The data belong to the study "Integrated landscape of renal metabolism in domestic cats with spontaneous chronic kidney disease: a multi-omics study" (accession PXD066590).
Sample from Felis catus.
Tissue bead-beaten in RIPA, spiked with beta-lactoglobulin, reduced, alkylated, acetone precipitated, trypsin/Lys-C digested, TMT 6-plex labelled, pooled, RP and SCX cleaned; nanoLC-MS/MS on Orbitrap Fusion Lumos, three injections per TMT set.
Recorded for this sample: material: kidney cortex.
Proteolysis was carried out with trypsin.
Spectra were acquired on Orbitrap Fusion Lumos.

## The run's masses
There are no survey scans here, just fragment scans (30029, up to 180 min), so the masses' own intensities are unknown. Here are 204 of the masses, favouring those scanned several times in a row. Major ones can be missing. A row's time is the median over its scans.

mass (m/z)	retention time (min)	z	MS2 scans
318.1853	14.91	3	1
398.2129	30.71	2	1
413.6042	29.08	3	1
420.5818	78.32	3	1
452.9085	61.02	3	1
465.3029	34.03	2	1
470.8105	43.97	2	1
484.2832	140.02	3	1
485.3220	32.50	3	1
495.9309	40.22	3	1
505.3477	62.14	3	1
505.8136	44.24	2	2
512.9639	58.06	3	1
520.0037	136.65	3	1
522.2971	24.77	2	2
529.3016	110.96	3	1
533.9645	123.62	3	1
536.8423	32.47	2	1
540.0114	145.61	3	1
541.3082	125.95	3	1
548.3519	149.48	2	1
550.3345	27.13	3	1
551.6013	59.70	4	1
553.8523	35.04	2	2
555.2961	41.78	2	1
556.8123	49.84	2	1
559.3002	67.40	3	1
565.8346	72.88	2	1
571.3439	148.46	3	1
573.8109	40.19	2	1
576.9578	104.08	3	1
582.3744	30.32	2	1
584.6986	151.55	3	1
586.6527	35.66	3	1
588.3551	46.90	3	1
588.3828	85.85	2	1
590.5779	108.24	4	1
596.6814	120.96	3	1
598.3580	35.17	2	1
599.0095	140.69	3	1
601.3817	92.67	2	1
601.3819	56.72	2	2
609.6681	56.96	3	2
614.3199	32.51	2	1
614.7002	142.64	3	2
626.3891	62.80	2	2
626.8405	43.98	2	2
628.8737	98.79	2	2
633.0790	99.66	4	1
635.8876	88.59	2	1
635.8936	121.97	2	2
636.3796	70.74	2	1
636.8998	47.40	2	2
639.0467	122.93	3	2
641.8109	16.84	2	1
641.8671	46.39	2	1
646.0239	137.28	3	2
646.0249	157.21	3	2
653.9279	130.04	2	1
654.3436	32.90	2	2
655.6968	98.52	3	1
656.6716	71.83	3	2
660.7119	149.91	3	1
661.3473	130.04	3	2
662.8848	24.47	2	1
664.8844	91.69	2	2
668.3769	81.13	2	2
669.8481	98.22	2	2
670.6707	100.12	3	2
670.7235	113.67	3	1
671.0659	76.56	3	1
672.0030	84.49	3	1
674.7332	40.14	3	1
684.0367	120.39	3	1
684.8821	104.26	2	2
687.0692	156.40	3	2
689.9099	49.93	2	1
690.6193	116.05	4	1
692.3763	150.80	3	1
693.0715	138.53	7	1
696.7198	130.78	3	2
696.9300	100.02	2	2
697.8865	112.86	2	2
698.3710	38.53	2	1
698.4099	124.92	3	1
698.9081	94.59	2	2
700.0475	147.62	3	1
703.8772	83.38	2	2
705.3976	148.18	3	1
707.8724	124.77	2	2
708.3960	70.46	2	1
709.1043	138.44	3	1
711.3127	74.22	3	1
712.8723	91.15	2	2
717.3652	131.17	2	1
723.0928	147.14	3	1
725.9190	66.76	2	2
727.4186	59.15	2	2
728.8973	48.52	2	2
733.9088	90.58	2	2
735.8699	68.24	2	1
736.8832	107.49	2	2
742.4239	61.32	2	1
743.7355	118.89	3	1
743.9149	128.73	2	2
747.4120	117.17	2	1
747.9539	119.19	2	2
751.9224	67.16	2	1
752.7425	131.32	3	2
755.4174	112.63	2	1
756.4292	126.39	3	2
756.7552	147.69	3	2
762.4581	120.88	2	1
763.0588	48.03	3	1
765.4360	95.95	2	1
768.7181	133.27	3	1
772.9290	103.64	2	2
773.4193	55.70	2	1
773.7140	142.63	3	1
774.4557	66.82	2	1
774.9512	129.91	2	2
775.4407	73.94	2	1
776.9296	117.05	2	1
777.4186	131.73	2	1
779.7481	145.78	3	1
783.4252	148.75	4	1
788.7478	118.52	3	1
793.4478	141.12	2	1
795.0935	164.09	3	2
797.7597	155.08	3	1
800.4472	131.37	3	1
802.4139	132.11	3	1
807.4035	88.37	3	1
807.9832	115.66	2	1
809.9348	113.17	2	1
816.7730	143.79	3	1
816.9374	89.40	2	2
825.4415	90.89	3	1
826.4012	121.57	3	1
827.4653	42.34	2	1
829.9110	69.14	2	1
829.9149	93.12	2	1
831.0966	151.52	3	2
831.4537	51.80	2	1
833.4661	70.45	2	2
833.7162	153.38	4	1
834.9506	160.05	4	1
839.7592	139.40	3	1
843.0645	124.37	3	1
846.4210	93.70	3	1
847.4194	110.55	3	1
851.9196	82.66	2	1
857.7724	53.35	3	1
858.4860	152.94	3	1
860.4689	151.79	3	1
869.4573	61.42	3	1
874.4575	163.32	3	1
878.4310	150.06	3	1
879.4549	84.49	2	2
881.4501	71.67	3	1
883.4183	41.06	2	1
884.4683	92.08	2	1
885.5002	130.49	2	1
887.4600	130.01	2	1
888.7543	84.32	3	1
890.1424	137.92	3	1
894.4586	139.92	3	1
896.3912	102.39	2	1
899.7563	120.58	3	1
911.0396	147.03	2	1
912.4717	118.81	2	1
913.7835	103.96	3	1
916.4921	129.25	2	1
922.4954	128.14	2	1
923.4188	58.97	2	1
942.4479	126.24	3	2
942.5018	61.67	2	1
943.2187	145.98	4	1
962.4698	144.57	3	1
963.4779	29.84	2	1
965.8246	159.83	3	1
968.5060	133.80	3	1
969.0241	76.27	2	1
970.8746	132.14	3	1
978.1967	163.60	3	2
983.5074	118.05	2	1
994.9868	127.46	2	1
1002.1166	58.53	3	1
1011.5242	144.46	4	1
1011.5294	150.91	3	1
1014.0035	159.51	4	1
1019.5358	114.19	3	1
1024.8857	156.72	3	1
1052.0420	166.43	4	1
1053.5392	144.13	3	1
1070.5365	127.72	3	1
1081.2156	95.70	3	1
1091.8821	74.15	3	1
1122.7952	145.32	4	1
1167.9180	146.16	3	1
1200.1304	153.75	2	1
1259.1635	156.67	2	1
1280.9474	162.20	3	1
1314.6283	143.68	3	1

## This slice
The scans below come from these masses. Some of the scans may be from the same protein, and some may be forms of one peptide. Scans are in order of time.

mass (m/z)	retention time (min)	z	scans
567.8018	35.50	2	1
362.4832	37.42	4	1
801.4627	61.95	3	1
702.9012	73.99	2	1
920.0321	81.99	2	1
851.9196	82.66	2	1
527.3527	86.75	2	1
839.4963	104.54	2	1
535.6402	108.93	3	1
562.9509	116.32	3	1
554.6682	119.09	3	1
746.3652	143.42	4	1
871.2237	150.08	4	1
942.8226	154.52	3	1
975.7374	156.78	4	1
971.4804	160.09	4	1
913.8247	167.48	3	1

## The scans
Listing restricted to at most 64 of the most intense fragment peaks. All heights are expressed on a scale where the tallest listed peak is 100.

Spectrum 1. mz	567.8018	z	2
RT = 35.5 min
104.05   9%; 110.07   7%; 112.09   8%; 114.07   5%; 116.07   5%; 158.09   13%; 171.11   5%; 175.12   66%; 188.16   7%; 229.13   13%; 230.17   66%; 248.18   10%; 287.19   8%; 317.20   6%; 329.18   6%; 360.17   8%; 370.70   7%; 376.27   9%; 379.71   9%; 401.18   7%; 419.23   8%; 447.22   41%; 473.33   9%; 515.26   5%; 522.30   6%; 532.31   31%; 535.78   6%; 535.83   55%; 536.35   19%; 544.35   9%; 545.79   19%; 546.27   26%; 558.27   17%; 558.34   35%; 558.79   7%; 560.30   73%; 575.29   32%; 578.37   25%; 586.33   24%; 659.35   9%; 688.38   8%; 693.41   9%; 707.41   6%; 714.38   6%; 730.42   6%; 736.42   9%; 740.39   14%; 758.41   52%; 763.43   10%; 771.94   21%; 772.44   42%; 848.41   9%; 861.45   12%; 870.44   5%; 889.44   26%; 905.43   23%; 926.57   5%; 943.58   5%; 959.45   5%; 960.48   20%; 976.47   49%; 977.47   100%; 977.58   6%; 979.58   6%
Peptide call: [TMT6plex]-GC[Carbamidomethyl]IPTMAR (secure)
Peak labels: 104.05 imm M, 112.09 imm R-NH3, 158.09 y1-NH3, 175.12 y1, 229.13 y2-NH3, 230.17 tag ion, 287.19 b1, 360.17 y3-NH3, 401.18 int(PTMA), 419.23 a2, 447.22 b2, 532.31 a3, 558.27 y5-NH3, 558.79 prec-H2O++, 560.30 b3, 575.29 y5, 688.38 y6, 740.39 b5-H2O, 758.41 b5, 848.41 y7, 861.45 a6, 889.44 b6, 960.48 b7

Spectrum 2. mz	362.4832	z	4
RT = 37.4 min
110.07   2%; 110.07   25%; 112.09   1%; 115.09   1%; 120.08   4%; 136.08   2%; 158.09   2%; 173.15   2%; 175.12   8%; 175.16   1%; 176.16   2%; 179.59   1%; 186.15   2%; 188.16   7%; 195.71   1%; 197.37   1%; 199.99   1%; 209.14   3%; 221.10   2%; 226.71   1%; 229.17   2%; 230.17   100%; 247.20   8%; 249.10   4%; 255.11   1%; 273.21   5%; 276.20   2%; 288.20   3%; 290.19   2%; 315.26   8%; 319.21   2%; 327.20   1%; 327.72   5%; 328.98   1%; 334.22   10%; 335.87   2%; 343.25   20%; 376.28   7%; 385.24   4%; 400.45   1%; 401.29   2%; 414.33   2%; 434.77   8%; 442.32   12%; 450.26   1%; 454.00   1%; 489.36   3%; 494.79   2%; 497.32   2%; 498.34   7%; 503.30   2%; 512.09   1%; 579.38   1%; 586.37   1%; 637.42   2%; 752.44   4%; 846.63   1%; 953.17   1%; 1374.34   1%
Peptide call: [TMT6plex]-LVHVDRPILR (secure)
Peak labels: 110.07 imm H, 112.09 imm R-NH3, 158.09 y1-NH3, 175.12 y1, 230.17 tag ion, 288.20 y2, 290.19 b3++, 315.26 a1, 319.21 y5-NH3++, 327.72 y5++, 335.87 y8+++, 343.25 b1, 385.24 y6++, 401.29 y3, 414.33 a2, 434.77 y7++, 442.32 b2, 494.79 y8-NH3++, 498.34 y4, 503.30 y8++, 579.38 b3, 637.42 y5-NH3, 752.44 y6-NH3

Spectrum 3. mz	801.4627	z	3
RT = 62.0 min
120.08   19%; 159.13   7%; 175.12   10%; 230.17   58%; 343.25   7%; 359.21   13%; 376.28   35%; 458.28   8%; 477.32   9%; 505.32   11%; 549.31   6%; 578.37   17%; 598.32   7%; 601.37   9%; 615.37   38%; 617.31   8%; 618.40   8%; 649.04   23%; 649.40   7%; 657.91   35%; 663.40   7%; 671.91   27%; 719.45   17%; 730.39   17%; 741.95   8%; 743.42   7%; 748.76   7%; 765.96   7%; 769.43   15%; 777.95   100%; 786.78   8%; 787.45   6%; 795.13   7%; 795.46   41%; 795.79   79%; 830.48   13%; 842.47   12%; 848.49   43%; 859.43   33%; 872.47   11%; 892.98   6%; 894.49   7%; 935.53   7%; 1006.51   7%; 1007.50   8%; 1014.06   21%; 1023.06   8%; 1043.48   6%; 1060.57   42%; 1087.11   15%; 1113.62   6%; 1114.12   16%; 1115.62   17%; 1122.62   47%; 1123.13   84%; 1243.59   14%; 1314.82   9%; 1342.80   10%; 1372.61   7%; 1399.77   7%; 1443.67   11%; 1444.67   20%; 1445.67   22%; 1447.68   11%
Peptide call: [TMT6plex]-IDREEK[TMT6plex]IPDETLEK[TMT6plex] (secure)
Peak labels: 230.17 tag ion, 343.25 b1, 376.28 y1, 458.28 b2, 505.32 y2, 615.37 b6++, 618.40 y3, 649.04 y12+++, 663.40 b7-NH3++, 671.91 b7++, 719.45 y4, 743.42 b4, 765.96 y9++, 769.43 b9-NH3++, 777.95 b9++, 795.46 prec-H2O+++, 795.79 prec-NH3+++, 830.48 y10++, 842.47 b10++, 848.49 y5, 872.47 b5, 892.98 b11++, 1014.06 b13++, 1060.57 y7, 1314.82 a7, 1342.80 b7

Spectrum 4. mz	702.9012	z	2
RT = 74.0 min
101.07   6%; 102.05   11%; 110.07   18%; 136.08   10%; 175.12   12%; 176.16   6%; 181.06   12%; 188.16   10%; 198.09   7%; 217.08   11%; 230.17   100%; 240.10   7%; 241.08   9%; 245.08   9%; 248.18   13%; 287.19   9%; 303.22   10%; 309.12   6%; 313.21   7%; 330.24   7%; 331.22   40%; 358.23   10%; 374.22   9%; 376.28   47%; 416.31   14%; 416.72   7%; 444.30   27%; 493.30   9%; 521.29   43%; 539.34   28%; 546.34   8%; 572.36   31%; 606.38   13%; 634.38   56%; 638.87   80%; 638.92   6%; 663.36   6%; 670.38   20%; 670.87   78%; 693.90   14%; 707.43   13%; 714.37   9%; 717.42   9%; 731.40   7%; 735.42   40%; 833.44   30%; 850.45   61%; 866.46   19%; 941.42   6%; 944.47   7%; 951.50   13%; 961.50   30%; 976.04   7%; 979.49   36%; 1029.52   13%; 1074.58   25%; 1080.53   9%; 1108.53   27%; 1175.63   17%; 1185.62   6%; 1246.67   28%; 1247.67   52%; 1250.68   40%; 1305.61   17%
Peptide call: [TMT6plex]-TIQYMYK[TMT6plex] (secure)
Peak labels: 101.07 imm Q, 136.08 imm Y, 230.17 tag ion, 303.22 a1, 331.22 b1, 376.28 y1, 416.31 a2, 444.30 b2, 539.34 y2, 572.36 b3, 670.38 y3, 693.90 prec-H2O++, 707.43 a4, 717.42 b4-H2O, 735.42 b4, 833.44 y4, 866.46 b5, 944.47 y5-NH3, 961.50 y5, 1029.52 b6, 1074.58 y6

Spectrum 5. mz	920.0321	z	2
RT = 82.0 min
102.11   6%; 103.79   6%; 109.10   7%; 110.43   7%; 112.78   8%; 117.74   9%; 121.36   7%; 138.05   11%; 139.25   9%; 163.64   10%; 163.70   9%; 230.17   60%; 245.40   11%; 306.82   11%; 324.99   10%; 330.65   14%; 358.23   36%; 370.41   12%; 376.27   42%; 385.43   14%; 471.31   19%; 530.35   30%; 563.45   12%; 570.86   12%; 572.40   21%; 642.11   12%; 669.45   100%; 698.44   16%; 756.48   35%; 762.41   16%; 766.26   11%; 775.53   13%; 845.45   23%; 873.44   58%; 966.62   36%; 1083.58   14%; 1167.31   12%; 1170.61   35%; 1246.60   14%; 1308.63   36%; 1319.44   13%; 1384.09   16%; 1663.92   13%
Peptide call: [TMT6plex]-QLGC[Carbamidomethyl]GQPLSPPVK[TMT6plex] (secure)
Peak labels: 230.17 tag ion, 358.23 b1, 376.27 y1, 471.31 b2, 572.40 y3, 669.45 y4, 756.48 y5, 845.45 a6, 873.44 b6, 966.62 y7, 1083.58 b8, 1170.61 b9

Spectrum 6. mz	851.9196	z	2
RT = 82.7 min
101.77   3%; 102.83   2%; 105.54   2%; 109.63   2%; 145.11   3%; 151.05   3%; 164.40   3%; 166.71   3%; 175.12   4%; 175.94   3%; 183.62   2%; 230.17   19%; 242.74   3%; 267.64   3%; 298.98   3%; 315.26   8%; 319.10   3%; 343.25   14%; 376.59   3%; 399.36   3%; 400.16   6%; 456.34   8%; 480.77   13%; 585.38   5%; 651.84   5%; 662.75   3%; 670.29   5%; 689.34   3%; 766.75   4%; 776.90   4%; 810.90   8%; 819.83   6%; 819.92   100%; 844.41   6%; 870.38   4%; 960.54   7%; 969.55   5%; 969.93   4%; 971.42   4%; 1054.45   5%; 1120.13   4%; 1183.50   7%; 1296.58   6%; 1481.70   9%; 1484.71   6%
Peptide call: [TMT6plex]-LIEM[Oxidation]TAEYAC[Carbamidomethyl]TR (secure)
Peak labels: 175.12 y1, 230.17 tag ion, 315.26 a1, 343.25 b1, 456.34 b2, 585.38 b3, 670.29 y5, 819.92 prec-CH4SO++, 870.38 y7, 969.55 b7-CH4SO, 971.42 y8, 1054.45 y9-CH4SO, 1183.50 y10-CH4SO, 1296.58 y11-CH4SO

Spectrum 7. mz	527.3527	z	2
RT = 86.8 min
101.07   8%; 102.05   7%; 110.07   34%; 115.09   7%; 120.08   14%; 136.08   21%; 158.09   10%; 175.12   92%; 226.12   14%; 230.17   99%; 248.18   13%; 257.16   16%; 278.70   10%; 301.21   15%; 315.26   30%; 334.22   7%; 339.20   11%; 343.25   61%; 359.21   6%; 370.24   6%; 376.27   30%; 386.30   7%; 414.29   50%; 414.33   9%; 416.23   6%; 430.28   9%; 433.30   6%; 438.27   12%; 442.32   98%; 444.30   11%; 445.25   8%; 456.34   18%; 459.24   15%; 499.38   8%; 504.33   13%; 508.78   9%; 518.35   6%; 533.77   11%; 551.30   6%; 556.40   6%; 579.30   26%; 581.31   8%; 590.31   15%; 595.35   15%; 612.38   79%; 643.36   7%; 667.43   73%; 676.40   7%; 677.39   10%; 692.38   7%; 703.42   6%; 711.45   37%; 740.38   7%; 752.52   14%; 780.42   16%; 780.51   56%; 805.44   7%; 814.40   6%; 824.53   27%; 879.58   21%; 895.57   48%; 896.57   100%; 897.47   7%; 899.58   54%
Peptide call: [TMT6plex]-LVPQLVR (favoured)
Peak labels: 101.07 imm Q, 158.09 y1-NH3, 175.12 y1, 226.12 int(PQ), 230.17 tag ion, 257.16 y2-NH3, 315.26 a1, 339.20 int(PQL), 343.25 b1, 370.24 y3-NH3, 414.33 a2, 438.27 int(VPQL), 442.32 b2, 518.35 prec-H2O++, 595.35 y5-NH3, 612.38 y5, 667.43 b4, 711.45 y6, 752.52 a5, 780.51 b5, 879.58 b6

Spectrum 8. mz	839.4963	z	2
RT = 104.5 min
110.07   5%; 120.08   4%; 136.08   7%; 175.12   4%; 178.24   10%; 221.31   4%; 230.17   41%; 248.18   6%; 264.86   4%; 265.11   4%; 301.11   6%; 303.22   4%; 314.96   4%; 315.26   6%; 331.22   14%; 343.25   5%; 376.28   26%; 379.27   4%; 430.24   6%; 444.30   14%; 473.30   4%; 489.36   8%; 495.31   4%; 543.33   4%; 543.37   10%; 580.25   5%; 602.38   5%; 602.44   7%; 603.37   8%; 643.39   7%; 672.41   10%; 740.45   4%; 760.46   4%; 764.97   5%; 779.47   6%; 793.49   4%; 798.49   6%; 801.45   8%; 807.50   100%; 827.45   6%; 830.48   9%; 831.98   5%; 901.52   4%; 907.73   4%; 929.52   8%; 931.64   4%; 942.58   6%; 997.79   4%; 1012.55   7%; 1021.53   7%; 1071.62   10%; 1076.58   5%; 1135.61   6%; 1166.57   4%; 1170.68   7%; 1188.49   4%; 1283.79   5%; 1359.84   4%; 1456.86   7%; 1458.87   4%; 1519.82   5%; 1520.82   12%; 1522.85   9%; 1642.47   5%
Peptide call: [TMT6plex]-TIVEEQM[Oxidation]ILK[TMT6plex] (secure)
Peak labels: 230.17 tag ion, 303.22 a1, 331.22 b1, 376.28 y1, 444.30 b2, 489.36 y2, 543.37 b3, 602.44 y3, 672.41 b4, 801.45 b5, 807.50 prec-CH4SO++, 901.52 a6, 929.52 b6, 942.58 y6-CH4SO, 1012.55 b7-CH4SO, 1071.62 y7-CH4SO, 1135.61 y7

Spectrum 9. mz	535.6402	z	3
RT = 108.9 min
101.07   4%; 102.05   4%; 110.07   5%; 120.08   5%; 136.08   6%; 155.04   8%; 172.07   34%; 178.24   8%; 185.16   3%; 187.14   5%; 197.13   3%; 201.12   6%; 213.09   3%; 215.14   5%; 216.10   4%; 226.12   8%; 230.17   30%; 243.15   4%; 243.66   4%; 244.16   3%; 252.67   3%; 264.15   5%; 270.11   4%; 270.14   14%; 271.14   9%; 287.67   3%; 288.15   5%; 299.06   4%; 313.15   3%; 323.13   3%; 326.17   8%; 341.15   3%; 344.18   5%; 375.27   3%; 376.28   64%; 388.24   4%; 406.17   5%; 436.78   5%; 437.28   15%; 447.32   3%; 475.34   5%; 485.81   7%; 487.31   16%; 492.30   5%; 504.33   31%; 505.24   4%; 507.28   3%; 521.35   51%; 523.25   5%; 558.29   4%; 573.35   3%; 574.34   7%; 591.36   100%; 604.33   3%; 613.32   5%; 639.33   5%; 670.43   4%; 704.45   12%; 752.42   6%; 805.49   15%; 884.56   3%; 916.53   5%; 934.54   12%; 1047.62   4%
Peptide call: GNVSTVIETISQK[TMT6plex] (secure)
Peak labels: 101.07 imm Q, 102.05 imm E, 155.04 b2-NH3, 172.07 b2, 187.14 int(TI-CO), 197.13 int(TI-H2O), 201.12 int(TV), 215.14 int(TI), 216.10 int(SQ), 230.17 tag ion, 243.15 a3, 244.16 y2-NH3++, 252.67 y2++, 270.14 int(VST-H2O), 271.14 b3, 287.67 y3-NH3++, 288.15 int(VST), 326.17 int(IET-H2O), 341.15 b4-NH3, 344.18 int(IET), 376.28 y1, 487.31 y2-NH3, 504.33 y2, 558.29 b6, 573.35 y3-H2O, 574.34 y3-NH3, 591.36 y3, 704.45 y4, 805.49 y5, 916.53 y6-H2O, 934.54 y6, 1047.62 y7

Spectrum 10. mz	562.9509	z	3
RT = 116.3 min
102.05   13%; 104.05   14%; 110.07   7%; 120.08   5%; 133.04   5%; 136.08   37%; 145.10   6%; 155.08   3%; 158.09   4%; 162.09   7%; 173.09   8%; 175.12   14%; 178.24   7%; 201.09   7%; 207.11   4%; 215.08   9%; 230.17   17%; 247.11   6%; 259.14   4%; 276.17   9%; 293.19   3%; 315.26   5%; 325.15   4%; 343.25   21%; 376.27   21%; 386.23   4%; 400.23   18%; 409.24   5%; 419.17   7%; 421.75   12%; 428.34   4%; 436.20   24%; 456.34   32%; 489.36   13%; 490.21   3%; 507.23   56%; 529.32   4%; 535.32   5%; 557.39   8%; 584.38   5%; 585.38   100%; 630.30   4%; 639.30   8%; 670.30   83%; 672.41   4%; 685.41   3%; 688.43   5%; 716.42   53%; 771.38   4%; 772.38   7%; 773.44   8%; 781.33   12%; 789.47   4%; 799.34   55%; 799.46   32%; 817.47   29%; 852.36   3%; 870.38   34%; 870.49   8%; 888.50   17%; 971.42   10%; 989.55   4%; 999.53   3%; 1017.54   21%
Compared with scan 6, the neutral mass is about 15.99 Da lighter. The peaks in common include that scan's b1, b2, b3, y1, y5, y7 and y8.
Peptide call: [TMT6plex]-LIEMTAEYAC[Carbamidomethyl]TR (secure)
Peak labels: 102.05 imm E, 104.05 imm M, 133.04 imm C(cam), 136.08 imm Y, 145.10 int(TA-CO), 155.08 int(TA-H2O), 158.09 y1-NH3, 173.09 int(TA), 175.12 y1, 201.09 int(AE), 230.17 tag ion, 259.14 y2-NH3, 276.17 y2, 315.26 a1, 343.25 b1, 419.17 y3-NH3, 428.34 a2, 436.20 y3, 456.34 b2, 490.21 y4-NH3, 507.23 y4, 557.39 a3, 585.38 b3, 670.30 y5, 688.43 a4, 716.42 b4, 781.33 y6-H2O, 789.47 a5, 799.34 y6, 799.46 b5-H2O, 817.47 b5, 852.36 y7-H2O, 870.38 y7, 870.49 b6-H2O, 888.50 b6, 971.42 y8, 989.55 a7, 999.53 b7-H2O, 1017.54 b7

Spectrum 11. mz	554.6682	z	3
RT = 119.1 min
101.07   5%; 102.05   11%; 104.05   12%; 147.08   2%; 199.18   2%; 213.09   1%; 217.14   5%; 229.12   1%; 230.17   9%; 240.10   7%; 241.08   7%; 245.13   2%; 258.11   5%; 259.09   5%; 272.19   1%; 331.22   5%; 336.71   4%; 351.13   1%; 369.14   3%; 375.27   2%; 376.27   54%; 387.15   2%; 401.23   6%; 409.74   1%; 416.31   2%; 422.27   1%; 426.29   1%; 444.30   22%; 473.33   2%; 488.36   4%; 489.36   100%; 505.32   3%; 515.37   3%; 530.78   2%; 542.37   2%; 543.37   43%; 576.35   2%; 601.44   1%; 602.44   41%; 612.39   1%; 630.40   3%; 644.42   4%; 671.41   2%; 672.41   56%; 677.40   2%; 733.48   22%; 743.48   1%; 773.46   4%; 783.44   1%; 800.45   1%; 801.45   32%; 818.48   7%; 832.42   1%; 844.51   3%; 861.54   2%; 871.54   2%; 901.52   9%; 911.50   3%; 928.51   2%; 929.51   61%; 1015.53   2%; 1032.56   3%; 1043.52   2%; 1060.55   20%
Compared with scan 8, this peptide measures about 16.00 Da lighter. The peaks in common include scan 8's b2, b3, b4, b5, b6, y1, y2 and y3.
Peptide call: [TMT6plex]-TIVEEQMILK[TMT6plex] (secure)
Peak labels: 101.07 imm Q, 102.05 imm E, 104.05 imm M, 217.14 int(MI-CO), 229.12 int(VE), 230.17 tag ion, 240.10 int(EQ-H2O), 241.08 int(EE-H2O), 245.13 int(MI), 258.11 int(EQ), 259.09 int(EE), 331.22 b1, 369.14 int(EEQ-H2O), 376.27 y1, 387.15 int(EEQ), 416.31 a2, 426.29 b2-H2O, 444.30 b2, 489.36 y2, 515.37 a3, 543.37 b3, 602.44 y3, 644.42 a4, 672.41 b4, 733.48 y4, 773.46 a5, 783.44 b5-H2O, 801.45 b5, 844.51 y5-NH3, 861.54 y5, 901.52 a6, 911.50 b6-H2O, 929.51 b6, 1032.56 a7, 1043.52 b7-NH3, 1060.55 b7

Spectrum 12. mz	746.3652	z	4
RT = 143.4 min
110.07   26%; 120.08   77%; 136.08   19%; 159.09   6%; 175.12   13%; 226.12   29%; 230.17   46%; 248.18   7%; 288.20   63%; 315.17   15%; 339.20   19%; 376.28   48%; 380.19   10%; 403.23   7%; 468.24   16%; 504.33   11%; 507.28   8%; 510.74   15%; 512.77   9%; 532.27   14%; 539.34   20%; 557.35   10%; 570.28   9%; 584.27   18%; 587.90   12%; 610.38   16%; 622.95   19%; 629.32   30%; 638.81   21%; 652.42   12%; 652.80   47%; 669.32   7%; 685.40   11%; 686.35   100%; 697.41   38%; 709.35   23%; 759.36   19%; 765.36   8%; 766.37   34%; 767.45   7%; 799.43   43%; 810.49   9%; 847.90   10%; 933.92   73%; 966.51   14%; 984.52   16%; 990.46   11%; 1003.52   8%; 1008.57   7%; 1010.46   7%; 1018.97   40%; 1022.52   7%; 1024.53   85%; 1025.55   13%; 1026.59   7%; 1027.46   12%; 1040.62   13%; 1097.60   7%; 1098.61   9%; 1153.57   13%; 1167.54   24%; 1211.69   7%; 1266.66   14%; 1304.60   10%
Peptide call: [TMT6plex]-YNHDFNFHINYGDLGFLGPEDLR (secure)
Peak labels: 110.07 imm H, 120.08 imm F, 136.08 imm Y, 175.12 y1, 230.17 tag ion, 288.20 y2, 315.17 y5++, 380.19 b4++, 403.23 y3, 507.28 b2, 510.74 b6++, 532.27 y4, 584.27 b7++, 622.95 b13+++, 629.32 y5, 652.80 b8++, 669.32 y6-NH3, 686.35 y6, 709.35 b9++, 759.36 b4, 766.37 b10++, 799.43 y7, 847.90 b11++, 933.92 b13++, 990.46 b14++, 1003.52 y9, 1010.46 b15-NH3++, 1018.97 b15++, 1167.54 b7, 1304.60 b8
Probably mixed in: [TMT6plex]-DLVQDPSLLGGTISAYK[TMT6plex], charge 3, m/z 745.76; its peaks: 376.28 y1, 539.34 y2, 557.35 b3, 610.38 y3, 685.40 b4, 697.41 y4, 810.49 y5, 984.52 b7, 1097.60 b8

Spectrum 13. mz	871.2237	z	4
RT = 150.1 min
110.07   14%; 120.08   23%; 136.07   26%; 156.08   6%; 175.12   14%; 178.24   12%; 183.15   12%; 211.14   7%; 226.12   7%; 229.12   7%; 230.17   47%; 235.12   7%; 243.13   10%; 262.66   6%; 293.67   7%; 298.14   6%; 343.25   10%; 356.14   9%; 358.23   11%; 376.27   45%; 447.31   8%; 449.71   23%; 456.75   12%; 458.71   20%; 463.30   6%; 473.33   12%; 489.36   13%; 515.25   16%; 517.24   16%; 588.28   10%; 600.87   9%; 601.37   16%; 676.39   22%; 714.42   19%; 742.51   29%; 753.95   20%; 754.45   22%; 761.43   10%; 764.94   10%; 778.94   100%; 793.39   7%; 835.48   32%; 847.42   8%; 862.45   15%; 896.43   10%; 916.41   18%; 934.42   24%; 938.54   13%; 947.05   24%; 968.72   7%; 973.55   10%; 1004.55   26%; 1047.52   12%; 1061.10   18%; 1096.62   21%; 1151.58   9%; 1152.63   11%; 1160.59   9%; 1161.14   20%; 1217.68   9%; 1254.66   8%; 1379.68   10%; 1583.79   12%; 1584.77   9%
Peptide call: [TMT6plex]-GMLENC[Carbamidomethyl]ILLSLFAK[TMT6plex]EYLHHM[Oxidation]TEK[TMT6plex] picked at isotope +1 (uncertain)
Peak labels: 110.07 imm H, 120.08 imm F, 136.07 imm Y, 230.17 tag ion, 376.27 y1, 916.41 b6-H2O, 934.42 b6, 1004.55 y12++, 1047.52 b7, 1061.10 y13++, 1152.63 y15-NH3++, 1160.59 b8, 1161.14 y15++, 1217.68 y16++

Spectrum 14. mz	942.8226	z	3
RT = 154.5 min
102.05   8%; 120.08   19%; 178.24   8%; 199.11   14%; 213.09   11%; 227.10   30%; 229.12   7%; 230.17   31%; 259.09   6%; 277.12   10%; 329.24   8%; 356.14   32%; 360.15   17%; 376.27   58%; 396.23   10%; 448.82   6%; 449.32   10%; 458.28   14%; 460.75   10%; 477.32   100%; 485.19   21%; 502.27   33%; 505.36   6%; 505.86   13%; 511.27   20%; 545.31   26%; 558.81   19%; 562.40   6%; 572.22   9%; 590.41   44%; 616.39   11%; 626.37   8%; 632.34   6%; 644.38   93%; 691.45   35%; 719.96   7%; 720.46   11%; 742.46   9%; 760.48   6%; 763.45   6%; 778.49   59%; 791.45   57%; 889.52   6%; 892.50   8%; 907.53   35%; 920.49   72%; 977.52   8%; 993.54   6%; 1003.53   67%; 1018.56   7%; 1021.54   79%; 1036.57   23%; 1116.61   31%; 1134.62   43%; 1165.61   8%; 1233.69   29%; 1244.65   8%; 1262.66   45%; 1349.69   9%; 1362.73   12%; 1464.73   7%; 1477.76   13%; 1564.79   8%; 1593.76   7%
Peptide call: [TMT6plex]-VESVFETLVEDSPEEESTLTK[TMT6plex] (secure)
Peak labels: 102.05 imm E, 120.08 imm F, 199.11 int(PE-CO), 227.10 int(PE), 229.12 int(VE), 230.17 tag ion, 259.09 int(EE), 277.12 int(FE), 329.24 b1, 356.14 int(PEE), 376.27 y1, 458.28 b2, 477.32 y2, 485.19 int(PEEE), 545.31 b3, 572.22 int(PEEES), 590.41 y3, 616.39 a4, 626.37 b4-H2O, 644.38 b4, 691.45 y4, 760.48 y5-H2O, 763.45 a5, 778.49 y5, 791.45 b5, 889.52 y6-H2O, 892.50 a6, 907.53 y6, 920.49 b6, 993.54 a7, 1003.53 b7-H2O, 1018.56 y7-H2O, 1021.54 b7, 1036.57 y7, 1116.61 b8-H2O, 1134.62 b8, 1165.61 y8, 1233.69 b9, 1244.65 y9-H2O, 1262.66 y9, 1349.69 y10, 1362.73 b10, 1464.73 y11, 1477.76 b11, 1564.79 b12, 1593.76 y12

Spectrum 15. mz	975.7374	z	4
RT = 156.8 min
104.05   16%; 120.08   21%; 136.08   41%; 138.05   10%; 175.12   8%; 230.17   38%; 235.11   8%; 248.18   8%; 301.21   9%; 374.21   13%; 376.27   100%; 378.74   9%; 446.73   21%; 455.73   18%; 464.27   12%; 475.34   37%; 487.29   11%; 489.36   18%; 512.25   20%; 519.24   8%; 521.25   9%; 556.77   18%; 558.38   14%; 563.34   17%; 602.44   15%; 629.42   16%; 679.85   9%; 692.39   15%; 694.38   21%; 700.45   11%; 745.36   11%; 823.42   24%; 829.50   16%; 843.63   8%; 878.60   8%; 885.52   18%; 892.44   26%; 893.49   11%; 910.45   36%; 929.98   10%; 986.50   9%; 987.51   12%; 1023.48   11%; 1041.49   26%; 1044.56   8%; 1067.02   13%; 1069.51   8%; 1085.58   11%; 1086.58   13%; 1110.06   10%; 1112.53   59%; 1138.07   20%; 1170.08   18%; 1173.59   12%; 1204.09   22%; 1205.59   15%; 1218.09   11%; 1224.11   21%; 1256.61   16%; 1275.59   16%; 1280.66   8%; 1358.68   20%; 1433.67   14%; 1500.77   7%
Peptide call: [TMT6plex]-AYVMESMAYLTAGMLDRPGFPDC[Carbamidomethyl]SIEAAM[Oxidation]VK[TMT6plex] picked at isotope +1 (probable)
Peak labels: 104.05 imm M, 120.08 imm F, 136.08 imm Y, 230.17 tag ion, 235.11 int(AY), 301.21 b1, 376.27 y1, 464.27 b2, 475.34 y2, 558.38 y3-CH4SO, 563.34 b3, 629.42 y4-CH4SO, 694.38 b4, 700.45 y5-CH4SO, 823.42 b5, 829.50 y6-CH4SO, 892.44 b6-H2O, 893.49 y6, 910.45 b6, 1023.48 b7-H2O, 1041.49 b7, 1067.02 b17++, 1112.53 b8, 1138.07 y19-CH4SO++, 1170.08 y19++, 1173.59 y20-CH4SO++, 1205.59 y20++, 1275.59 b9

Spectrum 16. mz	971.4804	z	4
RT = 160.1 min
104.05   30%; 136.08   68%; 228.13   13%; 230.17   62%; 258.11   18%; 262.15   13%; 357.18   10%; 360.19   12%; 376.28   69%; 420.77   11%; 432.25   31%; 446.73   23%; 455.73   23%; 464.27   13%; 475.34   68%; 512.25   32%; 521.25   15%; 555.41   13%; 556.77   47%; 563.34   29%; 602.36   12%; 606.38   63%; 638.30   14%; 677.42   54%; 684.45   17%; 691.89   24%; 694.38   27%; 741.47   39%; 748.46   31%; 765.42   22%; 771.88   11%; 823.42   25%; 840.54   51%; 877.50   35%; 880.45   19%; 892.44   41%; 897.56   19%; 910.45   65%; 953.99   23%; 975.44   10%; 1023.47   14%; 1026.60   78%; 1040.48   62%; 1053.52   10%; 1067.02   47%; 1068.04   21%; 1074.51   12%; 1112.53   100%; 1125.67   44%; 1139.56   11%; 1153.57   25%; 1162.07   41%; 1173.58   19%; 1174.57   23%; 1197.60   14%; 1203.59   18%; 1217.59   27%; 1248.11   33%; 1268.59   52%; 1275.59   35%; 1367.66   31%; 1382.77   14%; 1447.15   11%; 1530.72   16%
Peptide call: [TMT6plex]-AYVMESMAYLTAGMLDRPGFPDC[Carbamidomethyl]SIEAAMVK[TMT6plex] (secure)
Peak labels: 104.05 imm M, 136.08 imm Y, 230.17 tag ion, 376.28 y1, 464.27 b2, 475.34 y2, 563.34 b3, 606.38 y3, 677.42 y4, 694.38 b4, 748.46 y5, 823.42 b5, 877.50 y6, 892.44 b6-H2O, 910.45 b6, 953.99 y15++, 1023.47 b7-H2O, 1067.02 b17++, 1068.04 y17++, 1112.53 b8, 1153.57 y19-NH3++, 1162.07 y19++, 1197.60 y20++, 1217.59 b20++, 1248.11 y21++, 1275.59 b9, 1447.15 b24++
Probably mixed in: [TMT6plex]-ILVEGVGEVQEYVDIC[Carbamidomethyl]DYAVGLSR, charge 3, m/z 971.50; its peaks: 262.15 y2, 432.25 y4, 555.41 b3, 602.36 y6, 684.45 b4, 741.47 b5, 765.42 y7, 840.54 b6, 880.45 y8, 897.56 b7, 1026.60 b8, 1040.48 y9, 1125.67 b9, 1268.59 y11, 1367.66 y12, 1382.77 b11, 1530.72 y13

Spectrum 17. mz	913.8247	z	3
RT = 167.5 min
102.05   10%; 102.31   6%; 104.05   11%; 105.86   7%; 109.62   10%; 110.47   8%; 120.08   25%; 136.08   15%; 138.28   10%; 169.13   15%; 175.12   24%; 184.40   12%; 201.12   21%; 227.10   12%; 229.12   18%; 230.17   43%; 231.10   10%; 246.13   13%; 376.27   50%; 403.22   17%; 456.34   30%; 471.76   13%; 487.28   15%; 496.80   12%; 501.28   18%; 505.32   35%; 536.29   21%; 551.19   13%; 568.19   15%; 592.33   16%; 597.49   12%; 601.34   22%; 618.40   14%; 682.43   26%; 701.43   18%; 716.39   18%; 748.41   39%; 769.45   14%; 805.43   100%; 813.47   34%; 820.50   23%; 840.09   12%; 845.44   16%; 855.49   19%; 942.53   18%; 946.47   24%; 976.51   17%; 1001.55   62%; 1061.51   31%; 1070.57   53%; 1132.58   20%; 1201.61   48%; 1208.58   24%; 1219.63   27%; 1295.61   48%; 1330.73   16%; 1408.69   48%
Peptide call: [TMT6plex]-LIPEMEQIFTEVEMTTLEK[TMT6plex] (secure)
Peak labels: 102.05 imm E, 104.05 imm M, 120.08 imm F, 230.17 tag ion, 376.27 y1, 456.34 b2, 505.32 y2, 618.40 y3, 682.43 b4, 701.43 y4-H2O, 813.47 b5, 820.50 y5, 1070.57 b7, 1330.73 b9
Probably mixed in: [TMT6plex]-EEIFGPVMSILSFDTEAEVLER, charge 3, m/z 914.14; its peaks: 175.12 y1, 601.34 b3, 716.39 y6, 748.41 b4, 805.43 b5, 1001.55 b7, 1061.51 y9, 1132.58 b8, 1208.58 y10, 1219.63 b9, 1295.61 y11, 1408.69 y12

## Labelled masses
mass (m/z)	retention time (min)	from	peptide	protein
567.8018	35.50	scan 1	[TMT6plex]-GC[Carbamidomethyl]IPTMAR	SLC25A11
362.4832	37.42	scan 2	[TMT6plex]-LVHVDRPILR	DNPEP
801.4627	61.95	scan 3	[TMT6plex]-IDREEK[TMT6plex]IPDETLEK[TMT6plex]	ACAD9
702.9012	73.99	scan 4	[TMT6plex]-TIQYMYK[TMT6plex]	LGMN
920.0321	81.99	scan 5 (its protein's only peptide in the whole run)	[TMT6plex]-QLGC[Carbamidomethyl]GQPLSPPVK[TMT6plex]	PRSS12 (rests on one peptide)
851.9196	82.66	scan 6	[TMT6plex]-LIEM[Oxidation]TAEYAC[Carbamidomethyl]TR	ACAD9
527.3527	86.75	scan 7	[TMT6plex]-LVPQLVR (uncertain)	AP1G1, if the peptide is right
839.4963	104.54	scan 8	[TMT6plex]-TIVEEQM[Oxidation]ILK[TMT6plex]	ACAD9
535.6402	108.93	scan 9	GNVSTVIETISQK[TMT6plex]	ACAD9
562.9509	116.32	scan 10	[TMT6plex]-LIEMTAEYAC[Carbamidomethyl]TR	ACAD9
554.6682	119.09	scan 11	[TMT6plex]-TIVEEQMILK[TMT6plex]	ACAD9
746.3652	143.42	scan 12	[TMT6plex]-YNHDFNFHINYGDLGFLGPEDLR	HYOU1
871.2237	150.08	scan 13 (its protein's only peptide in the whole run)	[TMT6plex]-GMLENC[Carbamidomethyl]ILLSLFAK[TMT6plex]EYLHHM[Oxidation]TEK[TMT6plex] picked at isotope +1 (only a guess)	SDHAF2, if the peptide is right (rests on one peptide)
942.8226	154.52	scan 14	[TMT6plex]-VESVFETLVEDSPEEESTLTK[TMT6plex]	HYOU1
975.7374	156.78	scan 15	[TMT6plex]-AYVMESMAYLTAGMLDRPGFPDC[Carbamidomethyl]SIEAAM[Oxidation]VK[TMT6plex] picked at isotope +1	ACAD9
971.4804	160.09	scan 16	[TMT6plex]-AYVMESMAYLTAGMLDRPGFPDC[Carbamidomethyl]SIEAAMVK[TMT6plex]	ACAD9
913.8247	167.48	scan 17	[TMT6plex]-LIPEMEQIFTEVEMTTLEK[TMT6plex]	HYOU1

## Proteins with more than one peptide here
- Scans 3, 6, 8, 9, 10, 11, 15 and 16: 5 peptides of Acyl-CoA dehydrogenase family member 9 (ACAD9, A0ABI7WV79). These scans cover residues 87-100, 318-329, 353-383, 458-470 and 522-531 of its 621 residues.
- Scans 12, 14 and 17: 3 peptides of Hypoxia up-regulated protein 1 (HYOU1, A0ABI7ZPE1). These scans cover residues 487-509, 556-576 and 841-859 of its 1000 residues.